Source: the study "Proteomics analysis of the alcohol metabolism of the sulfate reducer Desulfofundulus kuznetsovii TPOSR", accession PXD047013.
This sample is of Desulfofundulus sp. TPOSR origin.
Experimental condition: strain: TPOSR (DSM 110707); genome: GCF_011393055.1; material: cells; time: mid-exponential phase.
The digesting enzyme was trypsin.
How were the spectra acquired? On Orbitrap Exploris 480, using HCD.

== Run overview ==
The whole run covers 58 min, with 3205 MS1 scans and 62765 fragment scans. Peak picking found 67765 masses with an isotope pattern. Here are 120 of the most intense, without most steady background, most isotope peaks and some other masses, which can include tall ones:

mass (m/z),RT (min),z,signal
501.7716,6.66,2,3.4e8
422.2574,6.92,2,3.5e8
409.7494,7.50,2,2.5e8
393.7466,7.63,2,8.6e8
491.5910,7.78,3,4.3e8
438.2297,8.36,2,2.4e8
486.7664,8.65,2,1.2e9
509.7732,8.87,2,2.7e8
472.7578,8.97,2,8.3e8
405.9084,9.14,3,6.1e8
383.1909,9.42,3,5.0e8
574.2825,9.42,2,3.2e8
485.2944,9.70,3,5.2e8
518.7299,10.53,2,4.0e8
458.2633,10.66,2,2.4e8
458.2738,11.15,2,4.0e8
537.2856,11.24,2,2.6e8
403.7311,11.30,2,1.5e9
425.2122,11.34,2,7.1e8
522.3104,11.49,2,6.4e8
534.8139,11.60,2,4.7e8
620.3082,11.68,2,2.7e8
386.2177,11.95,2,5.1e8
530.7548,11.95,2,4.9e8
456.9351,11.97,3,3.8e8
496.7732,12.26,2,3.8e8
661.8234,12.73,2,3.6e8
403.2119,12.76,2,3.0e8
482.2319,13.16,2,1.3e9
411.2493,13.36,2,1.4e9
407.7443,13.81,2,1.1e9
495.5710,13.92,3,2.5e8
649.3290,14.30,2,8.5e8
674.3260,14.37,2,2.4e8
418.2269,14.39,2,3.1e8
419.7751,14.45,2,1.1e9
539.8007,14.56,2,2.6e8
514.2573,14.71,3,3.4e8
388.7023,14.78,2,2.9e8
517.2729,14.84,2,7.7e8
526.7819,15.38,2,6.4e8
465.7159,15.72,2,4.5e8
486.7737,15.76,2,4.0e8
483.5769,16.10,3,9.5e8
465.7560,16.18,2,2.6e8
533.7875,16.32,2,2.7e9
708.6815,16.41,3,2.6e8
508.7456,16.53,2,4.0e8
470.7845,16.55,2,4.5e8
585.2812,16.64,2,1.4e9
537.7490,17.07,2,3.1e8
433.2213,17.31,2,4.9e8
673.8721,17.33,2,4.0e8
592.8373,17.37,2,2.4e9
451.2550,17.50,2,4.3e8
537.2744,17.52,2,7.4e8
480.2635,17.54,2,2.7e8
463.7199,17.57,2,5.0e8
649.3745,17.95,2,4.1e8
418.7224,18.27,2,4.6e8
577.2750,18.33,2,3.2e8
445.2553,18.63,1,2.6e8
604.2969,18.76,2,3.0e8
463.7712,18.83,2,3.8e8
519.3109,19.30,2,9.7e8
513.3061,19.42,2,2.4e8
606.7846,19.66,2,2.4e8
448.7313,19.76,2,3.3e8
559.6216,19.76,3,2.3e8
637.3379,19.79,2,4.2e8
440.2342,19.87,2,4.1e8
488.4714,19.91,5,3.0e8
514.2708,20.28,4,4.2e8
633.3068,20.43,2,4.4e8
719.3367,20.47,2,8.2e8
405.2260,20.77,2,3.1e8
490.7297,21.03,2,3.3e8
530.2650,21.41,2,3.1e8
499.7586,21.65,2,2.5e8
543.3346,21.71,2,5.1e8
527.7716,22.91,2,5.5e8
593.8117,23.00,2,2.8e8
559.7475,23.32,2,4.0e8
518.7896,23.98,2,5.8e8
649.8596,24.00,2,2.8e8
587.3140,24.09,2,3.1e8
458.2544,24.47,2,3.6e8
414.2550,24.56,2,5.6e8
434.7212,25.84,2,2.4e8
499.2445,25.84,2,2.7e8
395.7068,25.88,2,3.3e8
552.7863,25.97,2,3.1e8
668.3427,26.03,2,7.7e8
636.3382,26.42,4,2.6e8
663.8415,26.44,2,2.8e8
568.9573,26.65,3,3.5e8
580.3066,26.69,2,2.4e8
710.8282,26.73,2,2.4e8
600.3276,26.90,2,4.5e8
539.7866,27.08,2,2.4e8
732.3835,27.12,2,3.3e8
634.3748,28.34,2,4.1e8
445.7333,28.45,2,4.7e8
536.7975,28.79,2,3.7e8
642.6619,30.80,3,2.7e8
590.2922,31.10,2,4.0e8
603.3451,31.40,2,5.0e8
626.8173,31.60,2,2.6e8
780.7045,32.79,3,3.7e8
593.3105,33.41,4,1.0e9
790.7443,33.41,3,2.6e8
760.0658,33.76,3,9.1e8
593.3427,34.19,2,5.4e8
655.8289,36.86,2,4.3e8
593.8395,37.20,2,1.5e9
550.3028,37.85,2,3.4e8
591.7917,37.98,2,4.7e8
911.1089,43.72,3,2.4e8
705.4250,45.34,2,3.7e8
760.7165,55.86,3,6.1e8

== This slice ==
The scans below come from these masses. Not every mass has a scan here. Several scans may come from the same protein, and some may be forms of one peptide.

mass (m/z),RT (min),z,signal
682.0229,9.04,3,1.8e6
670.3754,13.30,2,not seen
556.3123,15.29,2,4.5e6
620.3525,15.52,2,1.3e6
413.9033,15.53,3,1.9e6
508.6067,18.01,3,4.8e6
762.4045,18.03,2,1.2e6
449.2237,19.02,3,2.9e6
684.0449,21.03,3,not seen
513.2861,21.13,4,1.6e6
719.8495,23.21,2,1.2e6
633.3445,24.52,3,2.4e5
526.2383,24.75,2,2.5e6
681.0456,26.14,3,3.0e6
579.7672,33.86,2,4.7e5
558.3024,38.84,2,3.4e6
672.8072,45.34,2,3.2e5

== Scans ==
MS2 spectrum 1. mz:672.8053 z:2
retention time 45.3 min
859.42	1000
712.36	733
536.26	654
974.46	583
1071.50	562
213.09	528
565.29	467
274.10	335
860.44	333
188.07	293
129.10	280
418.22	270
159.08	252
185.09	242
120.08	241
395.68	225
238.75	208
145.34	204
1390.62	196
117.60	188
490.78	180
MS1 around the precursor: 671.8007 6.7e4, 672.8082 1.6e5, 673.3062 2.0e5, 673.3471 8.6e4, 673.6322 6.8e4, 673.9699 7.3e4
Best hit: TGDPDFFFGRW
How sure: 0.99
Protein: Peptide/nickel transport system substrate-binding protein (SAMN02745219_00745, A0A1M6CT31, Desulfofundulus thermosubterraneus)
Fragment annotation:
mz,ion
418.22,y_3
565.29,y_4
712.36,y_5
859.42,y_6
974.46,y_7
1071.50,y_8
536.26,y_8²⁺
159.08,b_2
274.10,b_3
185.09,internal DP-CO
213.09,internal DP
120.08,imm F

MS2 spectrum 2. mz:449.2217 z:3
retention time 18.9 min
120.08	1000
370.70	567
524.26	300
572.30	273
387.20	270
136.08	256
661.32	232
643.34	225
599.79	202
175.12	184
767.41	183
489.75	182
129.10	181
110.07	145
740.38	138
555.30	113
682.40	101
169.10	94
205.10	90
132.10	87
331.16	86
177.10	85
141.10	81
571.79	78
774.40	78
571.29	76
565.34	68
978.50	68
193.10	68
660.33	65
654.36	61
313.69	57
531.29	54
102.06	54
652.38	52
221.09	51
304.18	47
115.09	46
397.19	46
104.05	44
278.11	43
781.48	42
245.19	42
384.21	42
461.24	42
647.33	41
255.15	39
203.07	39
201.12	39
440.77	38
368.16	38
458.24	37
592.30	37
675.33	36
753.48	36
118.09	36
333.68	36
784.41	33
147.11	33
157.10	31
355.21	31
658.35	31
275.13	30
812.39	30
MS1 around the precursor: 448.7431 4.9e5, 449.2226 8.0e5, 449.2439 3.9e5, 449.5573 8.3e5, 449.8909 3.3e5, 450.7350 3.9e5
Best hit: FGYGFIHHPDR
How sure: 0.99
Protein: Formate dehydrogenase subunit alpha (GFC01_00115, A0A6N7IL58, Desulfofundulus thermobenzoicus)
Fragment annotation:
mz,ion
175.12,y_1
387.20,y_3
524.26,y_4
661.32,y_5
331.16,y_5²⁺
774.40,y_6
461.24,y_7²⁺
978.50,y_8
489.75,y_8²⁺
571.29,y_9²⁺
599.79,y_10²⁺
205.10,b_2
368.16,b_3
177.10,a_2
193.10,internal GY-CO
221.09,internal GY
275.13,internal HH
278.11,internal GYG
110.07,imm H
120.08,imm F
136.08,imm Y
571.79,y_9²⁺ isotope

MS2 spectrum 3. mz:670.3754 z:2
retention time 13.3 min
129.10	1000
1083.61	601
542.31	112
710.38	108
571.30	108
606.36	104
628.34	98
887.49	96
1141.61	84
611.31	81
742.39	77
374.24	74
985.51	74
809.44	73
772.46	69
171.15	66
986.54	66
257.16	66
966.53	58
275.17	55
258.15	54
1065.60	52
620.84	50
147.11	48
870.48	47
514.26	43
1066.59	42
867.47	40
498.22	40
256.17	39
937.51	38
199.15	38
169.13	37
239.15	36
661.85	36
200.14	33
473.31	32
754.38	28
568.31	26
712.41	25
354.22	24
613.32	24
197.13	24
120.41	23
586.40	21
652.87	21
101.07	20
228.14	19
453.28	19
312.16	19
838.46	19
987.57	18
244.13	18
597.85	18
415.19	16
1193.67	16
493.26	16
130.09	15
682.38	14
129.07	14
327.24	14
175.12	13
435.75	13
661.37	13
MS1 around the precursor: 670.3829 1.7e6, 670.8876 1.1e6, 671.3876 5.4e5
Best hit: VVGVDKNPENLR
How sure: 0.99
Protein: Prephenate dehydrogenase (SAMN02745219_02017, A0A1M6HH76, Desulfofundulus thermosubterraneus)
Fragment annotation:
mz,ion
175.12,y_1
628.34,y_5
742.39,y_6
870.48,y_7
435.75,y_7²⁺
985.51,y_8
493.26,y_8²⁺
1141.61,y_10
571.30,y_10²⁺
620.84,y_11²⁺
199.15,b_2
256.17,b_3
712.41,b_7
171.15,a_2
661.37,precursor-H2O²⁺
661.85,precursor-NH3²⁺

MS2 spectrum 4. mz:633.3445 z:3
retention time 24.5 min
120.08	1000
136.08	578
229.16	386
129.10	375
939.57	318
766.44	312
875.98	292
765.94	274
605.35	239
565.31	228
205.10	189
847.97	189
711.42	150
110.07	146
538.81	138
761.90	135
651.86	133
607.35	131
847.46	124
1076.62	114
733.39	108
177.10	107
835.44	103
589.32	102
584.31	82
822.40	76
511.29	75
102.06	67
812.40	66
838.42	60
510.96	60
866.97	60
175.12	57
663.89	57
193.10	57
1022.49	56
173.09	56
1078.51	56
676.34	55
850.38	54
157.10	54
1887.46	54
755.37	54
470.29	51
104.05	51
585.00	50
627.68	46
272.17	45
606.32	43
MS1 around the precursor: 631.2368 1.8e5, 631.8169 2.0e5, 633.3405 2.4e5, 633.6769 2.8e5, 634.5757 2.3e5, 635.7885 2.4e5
Relative to scan 2, this peptide measures about 552.37 Da heavier. Recurring here: scan 2's b_2. Moved by the same mass, divided by the ion's charge: scan 2's y_3 to 939.57 (y_8 here), y_4 to 1076.62 (y_9 here), y_5²⁺ to 607.35 (y_10²⁺ here), y_8²⁺ to 765.94 (y_13²⁺ here), y_9²⁺ to 847.46 (y_14²⁺ here).
Best hit: FGYGFIHHPDRLTKPL
How sure: 0.99
Protein: Formate dehydrogenase subunit alpha (GFC01_00115, A0A6N7IL58, Desulfofundulus thermobenzoicus)
Fragment annotation:
mz,ion
229.16,y_2
939.57,y_8
470.29,y_8²⁺
1076.62,y_9
538.81,y_9²⁺
607.35,y_10²⁺
663.89,y_11²⁺
765.94,y_13²⁺
510.96,y_13³⁺
847.46,y_14²⁺
565.31,y_14³⁺
875.98,y_15²⁺
205.10,b_2
822.40,b_7
835.44,b_14²⁺
866.97,y_15-H2O²⁺
177.10,a_2
627.68,precursor-NH3³⁺
711.42,internal PDRLTK
110.07,imm H
120.08,imm F
136.08,imm Y
511.29,y_13³⁺ isotope
766.44,y_13²⁺ isotope
847.97,y_14²⁺ isotope

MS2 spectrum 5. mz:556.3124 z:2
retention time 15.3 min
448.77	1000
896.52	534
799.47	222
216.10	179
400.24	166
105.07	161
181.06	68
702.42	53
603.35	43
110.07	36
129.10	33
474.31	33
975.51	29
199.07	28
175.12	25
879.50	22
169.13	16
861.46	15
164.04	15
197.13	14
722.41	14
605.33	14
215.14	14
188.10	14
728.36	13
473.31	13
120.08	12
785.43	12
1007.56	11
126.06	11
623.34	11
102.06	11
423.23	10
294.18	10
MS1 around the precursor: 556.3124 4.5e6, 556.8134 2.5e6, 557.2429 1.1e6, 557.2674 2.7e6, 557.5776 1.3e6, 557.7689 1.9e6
Best hit: SQPPVETVVR
How sure: 0.99
Protein: Oxaloacetate decarboxylase, alpha subunit (SAMN02745219_01775, A0A1M6GL86, Desulfofundulus thermosubterraneus)
Fragment annotation:
mz,ion
175.12,y_1
474.31,y_4
603.35,y_5
702.42,y_6
799.47,y_7
400.24,y_7²⁺
896.52,y_8
448.77,y_8²⁺
216.10,b_2
879.50,y_8-NH3
1007.56,y_9-NH3
199.07,b_2-NH3
188.10,a_2
169.13,internal PV-CO
197.13,internal PV
294.18,internal PPV
423.23,internal PPVE
623.34,internal PPVETV
102.06,imm E

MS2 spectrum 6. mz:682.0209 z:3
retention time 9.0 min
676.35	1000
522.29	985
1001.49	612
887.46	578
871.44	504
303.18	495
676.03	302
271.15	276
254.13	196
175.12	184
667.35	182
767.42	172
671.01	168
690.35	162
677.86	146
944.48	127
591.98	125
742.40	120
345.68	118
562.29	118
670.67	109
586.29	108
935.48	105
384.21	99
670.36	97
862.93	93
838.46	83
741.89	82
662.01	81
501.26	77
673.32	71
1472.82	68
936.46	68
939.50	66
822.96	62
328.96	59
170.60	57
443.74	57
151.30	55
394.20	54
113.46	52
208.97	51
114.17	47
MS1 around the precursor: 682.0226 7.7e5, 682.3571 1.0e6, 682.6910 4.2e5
Best hit: NRPGHQPVDSAAPLRN(+0.98)GTR
How sure: 0.70
Other candidates: something unlisted (0.30)
Protein: Oxaloacetate decarboxylase, alpha subunit (SAMN02745219_01775, A0A1M6GL86, Desulfofundulus thermosubterraneus), if the peptide is right
Fragment annotation:
mz,ion
175.12,y_1
522.29,y_10²⁺
677.86,y_13²⁺
741.89,y_14²⁺
887.46,y_17²⁺
591.98,y_17³⁺
271.15,b_2
562.29,b_5
690.35,b_6
345.68,b_6²⁺
394.20,b_7²⁺
443.74,b_8²⁺
1001.49,b_9
501.26,b_9²⁺
935.48,b_18²⁺
939.50,y_9-NH3
254.13,b_2-NH3
673.32,b_6-NH3
676.03,precursor-H2O³⁺
676.35,precursor-NH3³⁺

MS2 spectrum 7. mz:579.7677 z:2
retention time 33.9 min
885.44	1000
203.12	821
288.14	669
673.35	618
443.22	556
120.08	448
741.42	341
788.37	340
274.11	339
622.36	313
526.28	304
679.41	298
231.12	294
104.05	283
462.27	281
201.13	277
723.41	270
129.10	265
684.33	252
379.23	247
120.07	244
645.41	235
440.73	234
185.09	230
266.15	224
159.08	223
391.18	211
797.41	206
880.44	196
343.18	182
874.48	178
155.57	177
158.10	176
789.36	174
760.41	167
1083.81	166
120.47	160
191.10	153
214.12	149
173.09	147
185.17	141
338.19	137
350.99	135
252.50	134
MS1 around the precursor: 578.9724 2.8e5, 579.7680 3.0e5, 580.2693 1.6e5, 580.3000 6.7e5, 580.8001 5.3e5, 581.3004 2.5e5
Compared with scan 1, the neutral mass is about 186.08 Da lighter. Shared peaks include that scan's b_2 and b_3. Moved by the same mass, divided by the ion's charge: scan 1's y_5 to 526.28 (y_4 here), y_6 to 673.35 (y_5 here), y_7 to 788.37 (y_6 here), y_8 to 885.44 (y_7 here), y_8²⁺ to 443.22 (y_7²⁺ here).
Best hit: TGDPDFFFGR
How sure: 0.99
Protein: Peptide/nickel transport system substrate-binding protein (SAMN02745219_00745, A0A1M6CT31, Desulfofundulus thermosubterraneus)
Fragment annotation:
mz,ion
526.28,y_4
673.35,y_5
788.37,y_6
885.44,y_7
443.22,y_7²⁺
159.08,b_2
274.11,b_3
120.08,imm F

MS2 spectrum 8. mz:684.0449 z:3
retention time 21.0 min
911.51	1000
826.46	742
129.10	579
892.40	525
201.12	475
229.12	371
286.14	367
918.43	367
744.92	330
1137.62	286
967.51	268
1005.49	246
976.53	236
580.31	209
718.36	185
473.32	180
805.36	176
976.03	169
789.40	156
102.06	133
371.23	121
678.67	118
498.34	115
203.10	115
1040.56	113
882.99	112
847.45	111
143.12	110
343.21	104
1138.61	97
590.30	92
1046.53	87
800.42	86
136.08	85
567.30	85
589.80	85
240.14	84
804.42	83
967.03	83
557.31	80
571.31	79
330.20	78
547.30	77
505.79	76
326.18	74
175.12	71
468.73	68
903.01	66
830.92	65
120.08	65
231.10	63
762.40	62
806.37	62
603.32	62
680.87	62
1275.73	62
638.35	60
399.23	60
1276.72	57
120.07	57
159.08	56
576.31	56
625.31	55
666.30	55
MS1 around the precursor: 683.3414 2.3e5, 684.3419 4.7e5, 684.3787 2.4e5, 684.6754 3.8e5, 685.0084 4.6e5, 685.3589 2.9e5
Best hit: VEGLYGRPPAPIDPDVARK
How sure: 0.99
Protein: Oxaloacetate decarboxylase, alpha subunit (SAMN02745219_01775, A0A1M6GL86, Desulfofundulus thermosubterraneus)
Fragment annotation:
mz,ion
473.32,y_4
343.21,y_6²⁺
800.42,y_7
505.79,y_9²⁺
638.35,y_12²⁺
744.92,y_14²⁺
826.46,y_15²⁺
882.99,y_16²⁺
911.51,y_17²⁺
976.03,y_18²⁺
229.12,b_2
286.14,b_3
399.23,b_4
1040.56,b_10
1137.62,b_11
789.40,b_15²⁺
129.10,y_1-H2O
903.01,y_17-NH3²⁺
967.03,y_18-H2O²⁺
967.51,y_18-NH3²⁺
201.12,a_2
371.23,a_4
326.18,internal PID
102.06,imm E
136.08,imm Y
976.53,y_18²⁺ isotope

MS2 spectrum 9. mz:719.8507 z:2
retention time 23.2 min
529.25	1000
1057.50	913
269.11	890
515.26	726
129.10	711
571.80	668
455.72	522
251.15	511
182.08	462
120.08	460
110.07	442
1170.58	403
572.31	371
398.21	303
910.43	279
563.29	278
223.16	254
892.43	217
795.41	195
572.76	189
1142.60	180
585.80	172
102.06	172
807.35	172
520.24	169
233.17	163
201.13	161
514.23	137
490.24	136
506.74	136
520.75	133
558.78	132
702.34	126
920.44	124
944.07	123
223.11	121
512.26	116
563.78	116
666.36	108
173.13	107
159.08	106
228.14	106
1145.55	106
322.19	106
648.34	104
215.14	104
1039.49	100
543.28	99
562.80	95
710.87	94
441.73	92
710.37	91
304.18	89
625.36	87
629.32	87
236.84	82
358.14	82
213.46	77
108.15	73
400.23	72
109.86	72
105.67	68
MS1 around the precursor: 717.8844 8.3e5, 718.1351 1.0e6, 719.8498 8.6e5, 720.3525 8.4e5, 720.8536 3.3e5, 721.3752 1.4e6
Best hit: HLAKSEEDFISY
How sure: 0.99
Protein: Oxaloacetate decarboxylase, alpha subunit (SAMN02745219_01775, A0A1M6GL86, Desulfofundulus thermosubterraneus)
Fragment annotation:
mz,ion
182.08,y_1
269.11,y_2
251.15,b_2
322.19,b_3
666.36,b_6
795.41,b_7
398.21,b_7²⁺
910.43,b_8
455.72,b_8²⁺
1057.50,b_9
529.25,b_9²⁺
1170.58,b_10
585.80,b_10²⁺
629.32,b_11²⁺
304.18,b_3-H2O
1039.49,b_9-H2O
520.24,b_9-H2O²⁺
223.16,a_2
173.13,internal IS-CO
201.13,internal IS
102.06,imm E
110.07,imm H
120.08,imm F

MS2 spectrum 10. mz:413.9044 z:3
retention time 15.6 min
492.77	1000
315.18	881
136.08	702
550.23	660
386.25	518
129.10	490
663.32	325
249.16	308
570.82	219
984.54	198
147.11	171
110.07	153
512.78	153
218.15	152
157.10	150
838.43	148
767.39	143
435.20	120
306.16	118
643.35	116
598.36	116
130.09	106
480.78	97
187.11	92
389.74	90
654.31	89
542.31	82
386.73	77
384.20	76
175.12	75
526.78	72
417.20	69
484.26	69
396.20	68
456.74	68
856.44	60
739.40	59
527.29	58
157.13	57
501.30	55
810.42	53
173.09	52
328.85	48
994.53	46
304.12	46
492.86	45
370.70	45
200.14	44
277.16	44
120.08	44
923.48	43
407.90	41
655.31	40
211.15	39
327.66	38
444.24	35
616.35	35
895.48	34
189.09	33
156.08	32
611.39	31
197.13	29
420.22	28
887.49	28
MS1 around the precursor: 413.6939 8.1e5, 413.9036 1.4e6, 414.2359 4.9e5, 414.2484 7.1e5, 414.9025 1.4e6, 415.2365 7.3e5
Best hit: VGVPDRPGMIAK
How sure: 0.99
Protein: Prephenate dehydrogenase (SAMN02745219_02017, A0A1M6HH76, Desulfofundulus thermosubterraneus)
Fragment annotation:
mz,ion
147.11,y_1
218.15,y_2
616.35,y_6
386.73,y_7²⁺
887.49,y_8
444.24,y_8²⁺
984.54,y_9
492.77,y_9²⁺
328.85,y_9³⁺
542.31,y_10²⁺
570.82,y_11²⁺
157.10,b_2
130.09,y_1-NH3
200.14,y_2-H2O
484.26,y_9-NH3²⁺
129.10,a_2
407.90,precursor-H2O³⁺
654.31,internal PDRPGM

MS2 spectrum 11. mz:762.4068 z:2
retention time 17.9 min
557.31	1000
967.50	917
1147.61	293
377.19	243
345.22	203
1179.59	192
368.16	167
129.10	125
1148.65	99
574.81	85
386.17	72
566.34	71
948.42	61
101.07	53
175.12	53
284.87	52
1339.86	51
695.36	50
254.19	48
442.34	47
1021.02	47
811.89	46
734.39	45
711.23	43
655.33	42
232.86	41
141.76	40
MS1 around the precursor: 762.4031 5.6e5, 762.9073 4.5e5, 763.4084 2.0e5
Best hit: YGRPPAPIDPDVAR
How sure: 0.85
Other candidates: something unlisted (0.15)
Protein: Oxaloacetate decarboxylase, alpha subunit (SAMN02745219_01775, A0A1M6GL86, Desulfofundulus thermosubterraneus)
Fragment annotation:
mz,ion
175.12,y_1
345.22,y_3
557.31,y_5
1147.61,y_11
377.19,b_3
967.50,b_9
1179.59,b_11

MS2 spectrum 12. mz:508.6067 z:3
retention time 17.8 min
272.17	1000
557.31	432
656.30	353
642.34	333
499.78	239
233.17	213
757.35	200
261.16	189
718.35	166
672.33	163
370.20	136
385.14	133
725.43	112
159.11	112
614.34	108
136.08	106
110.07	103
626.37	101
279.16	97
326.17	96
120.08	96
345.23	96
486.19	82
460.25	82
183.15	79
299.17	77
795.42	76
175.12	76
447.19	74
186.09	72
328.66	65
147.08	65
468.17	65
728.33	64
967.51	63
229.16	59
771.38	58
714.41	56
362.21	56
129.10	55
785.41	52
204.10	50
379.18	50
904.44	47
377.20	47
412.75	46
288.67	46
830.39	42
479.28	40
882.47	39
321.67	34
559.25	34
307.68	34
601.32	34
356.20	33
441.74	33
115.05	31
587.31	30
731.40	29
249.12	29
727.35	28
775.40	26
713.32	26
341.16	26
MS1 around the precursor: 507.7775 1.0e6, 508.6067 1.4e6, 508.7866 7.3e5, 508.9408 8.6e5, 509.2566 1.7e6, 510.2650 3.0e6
Same neutral mass as scan 11, in a different charge state and at about the same time. Shared peaks include scan 11's b_3, b_9, y_1, y_3 and y_5.
Best hit: YGRPPAPIDPDVAR
How sure: 0.99
Protein: Oxaloacetate decarboxylase, alpha subunit (SAMN02745219_01775, A0A1M6GL86, Desulfofundulus thermosubterraneus)
Fragment annotation:
mz,ion
175.12,y_1
345.23,y_3
460.25,y_4
557.31,y_5
279.16,y_5²⁺
672.33,y_6
785.41,y_7
882.47,y_8
441.74,y_8²⁺
377.20,b_3
642.34,b_6
321.67,b_6²⁺
370.20,b_7²⁺
967.51,b_9
614.34,a_6
326.17,internal PID
136.08,imm Y

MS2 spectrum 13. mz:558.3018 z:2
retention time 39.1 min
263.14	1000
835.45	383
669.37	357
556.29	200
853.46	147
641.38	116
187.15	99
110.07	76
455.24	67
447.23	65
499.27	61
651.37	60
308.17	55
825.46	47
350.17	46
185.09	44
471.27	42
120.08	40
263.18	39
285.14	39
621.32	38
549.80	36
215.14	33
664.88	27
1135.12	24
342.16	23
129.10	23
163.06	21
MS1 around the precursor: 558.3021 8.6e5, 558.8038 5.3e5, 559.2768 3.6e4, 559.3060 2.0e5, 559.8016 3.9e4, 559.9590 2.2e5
Best hit: TIFHGLPSPF
How sure: 0.99
Protein: Anthranilate synthase, component II (SAMN02745219_02009, A0A1M6HGC2, Desulfofundulus thermosubterraneus)
Fragment annotation:
mz,ion
263.14,y_2
350.17,y_3
447.23,y_4
215.14,b_2
499.27,b_4
556.29,b_5
669.37,b_6
853.46,b_8
651.37,b_6-H2O
835.45,b_8-H2O
187.15,a_2
471.27,a_4
641.38,a_6
185.09,internal PS
285.14,internal FH
308.17,internal HGL
342.16,internal FHG
455.24,internal IFHG
110.07,imm H
120.08,imm F

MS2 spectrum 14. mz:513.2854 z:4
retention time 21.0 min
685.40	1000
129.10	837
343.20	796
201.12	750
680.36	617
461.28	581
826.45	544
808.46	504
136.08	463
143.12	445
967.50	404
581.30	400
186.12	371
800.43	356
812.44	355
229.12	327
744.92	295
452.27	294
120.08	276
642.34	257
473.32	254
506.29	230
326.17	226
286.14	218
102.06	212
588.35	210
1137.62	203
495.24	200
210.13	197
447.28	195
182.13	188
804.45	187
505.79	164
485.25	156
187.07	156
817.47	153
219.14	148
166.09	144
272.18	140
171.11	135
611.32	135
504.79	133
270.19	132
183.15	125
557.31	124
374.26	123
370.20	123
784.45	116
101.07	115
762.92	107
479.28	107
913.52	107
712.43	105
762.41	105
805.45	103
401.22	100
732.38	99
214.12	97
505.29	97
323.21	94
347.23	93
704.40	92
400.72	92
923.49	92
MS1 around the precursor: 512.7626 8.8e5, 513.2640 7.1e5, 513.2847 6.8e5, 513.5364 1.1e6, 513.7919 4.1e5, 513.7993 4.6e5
The same neutral mass as scan 8, in a different charge state and at about the same time. Recurring here: that scan's b_3, b_11, y_4, y_6²⁺, y_7, y_9²⁺, y_14²⁺ and y_15²⁺.
Best hit: VEGLYGRPPAPIDPDVARK
How sure: 0.99
Protein: Oxaloacetate decarboxylase, alpha subunit (SAMN02745219_01775, A0A1M6GL86, Desulfofundulus thermosubterraneus)
Fragment annotation:
mz,ion
374.26,y_3
473.32,y_4
588.35,y_5
685.40,y_6
343.20,y_6²⁺
800.43,y_7
400.72,y_7²⁺
913.52,y_8
505.79,y_9²⁺
744.92,y_14²⁺
826.45,y_15²⁺
229.12,b_2
286.14,b_3
485.25,b_9²⁺
1137.62,b_11
129.10,y_1-H2O
967.50,y_18-NH3²⁺
201.12,a_2
326.17,internal PID
102.06,imm E
136.08,imm Y

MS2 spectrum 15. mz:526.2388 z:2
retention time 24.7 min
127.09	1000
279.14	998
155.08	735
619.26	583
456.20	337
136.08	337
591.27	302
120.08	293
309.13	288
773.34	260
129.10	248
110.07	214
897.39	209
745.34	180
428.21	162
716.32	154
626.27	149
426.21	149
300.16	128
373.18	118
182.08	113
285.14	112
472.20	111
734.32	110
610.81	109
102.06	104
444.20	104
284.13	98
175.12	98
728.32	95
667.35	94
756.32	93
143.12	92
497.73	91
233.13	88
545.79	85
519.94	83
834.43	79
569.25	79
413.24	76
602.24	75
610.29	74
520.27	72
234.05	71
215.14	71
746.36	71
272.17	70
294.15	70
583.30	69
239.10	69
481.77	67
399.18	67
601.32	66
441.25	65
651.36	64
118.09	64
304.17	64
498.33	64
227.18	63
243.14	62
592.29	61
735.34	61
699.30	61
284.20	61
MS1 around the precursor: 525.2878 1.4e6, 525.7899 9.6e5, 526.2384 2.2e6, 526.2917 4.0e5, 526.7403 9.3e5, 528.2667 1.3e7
Best hit: GPYGNHFPY
How sure: 0.99
Protein: Hydrogenase (GFC01_14075, A0A6N7ITF9, Desulfofundulus thermobenzoicus)
Fragment annotation:
mz,ion
182.08,y_1
279.14,y_2
426.21,y_3
734.32,y_6
897.39,y_7
497.73,y_8²⁺
155.08,b_2
626.27,b_6
773.34,b_7
756.32,b_7-NH3
127.09,a_2
745.34,a_7
285.14,internal HF
309.13,internal GNH
399.18,internal NHF
456.20,internal GNHF
472.20,internal YGNH
569.25,internal PYGNH
716.32,internal PYGNHF
110.07,imm H
120.08,imm F
136.08,imm Y

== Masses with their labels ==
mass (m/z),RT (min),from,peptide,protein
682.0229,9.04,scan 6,NRPGHQPVDSAAPLRN(+0.98)GTR (uncertain),"Oxaloacetate decarboxylase, alpha subunit (A0A1M6GL86), if the peptide is right"
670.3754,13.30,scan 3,VVGVDKNPENLR,Prephenate dehydrogenase (A0A1M6HH76)
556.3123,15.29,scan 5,SQPPVETVVR,"Oxaloacetate decarboxylase, alpha subunit (A0A1M6GL86)"
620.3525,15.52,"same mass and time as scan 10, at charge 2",VGVPDRPGMIAK,Prephenate dehydrogenase (A0A1M6HH76)
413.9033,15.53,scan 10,VGVPDRPGMIAK,Prephenate dehydrogenase (A0A1M6HH76)
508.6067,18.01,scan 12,YGRPPAPIDPDVAR,"Oxaloacetate decarboxylase, alpha subunit (A0A1M6GL86)"
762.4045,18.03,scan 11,YGRPPAPIDPDVAR,"Oxaloacetate decarboxylase, alpha subunit (A0A1M6GL86)"
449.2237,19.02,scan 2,FGYGFIHHPDR,Formate dehydrogenase subunit alpha (A0A6N7IL58)
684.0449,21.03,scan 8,VEGLYGRPPAPIDPDVARK,"Oxaloacetate decarboxylase, alpha subunit (A0A1M6GL86)"
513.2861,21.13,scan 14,VEGLYGRPPAPIDPDVARK,"Oxaloacetate decarboxylase, alpha subunit (A0A1M6GL86)"
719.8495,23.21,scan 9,HLAKSEEDFISY,"Oxaloacetate decarboxylase, alpha subunit (A0A1M6GL86)"
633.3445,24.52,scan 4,FGYGFIHHPDRLTKPL,Formate dehydrogenase subunit alpha (A0A6N7IL58)
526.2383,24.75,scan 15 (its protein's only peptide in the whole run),GPYGNHFPY,Hydrogenase (A0A6N7ITF9) (rests on one peptide)
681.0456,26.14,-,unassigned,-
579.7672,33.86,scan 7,TGDPDFFFGR,Peptide/nickel transport system substrate-binding protein (A0A1M6CT31)
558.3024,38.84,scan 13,TIFHGLPSPF,"Anthranilate synthase, component II (A0A1M6HGC2)"
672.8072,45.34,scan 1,TGDPDFFFGRW,Peptide/nickel transport system substrate-binding protein (A0A1M6CT31)

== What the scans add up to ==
- Scans 1 and 7: 2 peptides of Peptide/nickel transport system substrate-binding protein (SAMN02745219_00745, A0A1M6CT31, Desulfofundulus thermosubterraneus). These scans cover residues 2-12 of its 100 residues.
- Scans 2 and 4: 2 peptides of Formate dehydrogenase subunit alpha (GFC01_00115, A0A6N7IL58, Desulfofundulus thermobenzoicus). These scans cover residues 266-281 of its 895 residues.
- Scans 3 and 10: 2 peptides of Prephenate dehydrogenase (SAMN02745219_02017, A0A1M6HH76, Desulfofundulus thermosubterraneus). These scans cover residues 30-41 and 298-309 of its 364 residues.
- Scans 5, 8, 9, 11, 12 and 14: 4 peptides of Oxaloacetate decarboxylase, alpha subunit (SAMN02745219_01775, A0A1M6GL86, Desulfofundulus thermosubterraneus). These scans cover residues 237-246, 368-386 and 415-426 of its 623 residues. Scan 6 may belong here too.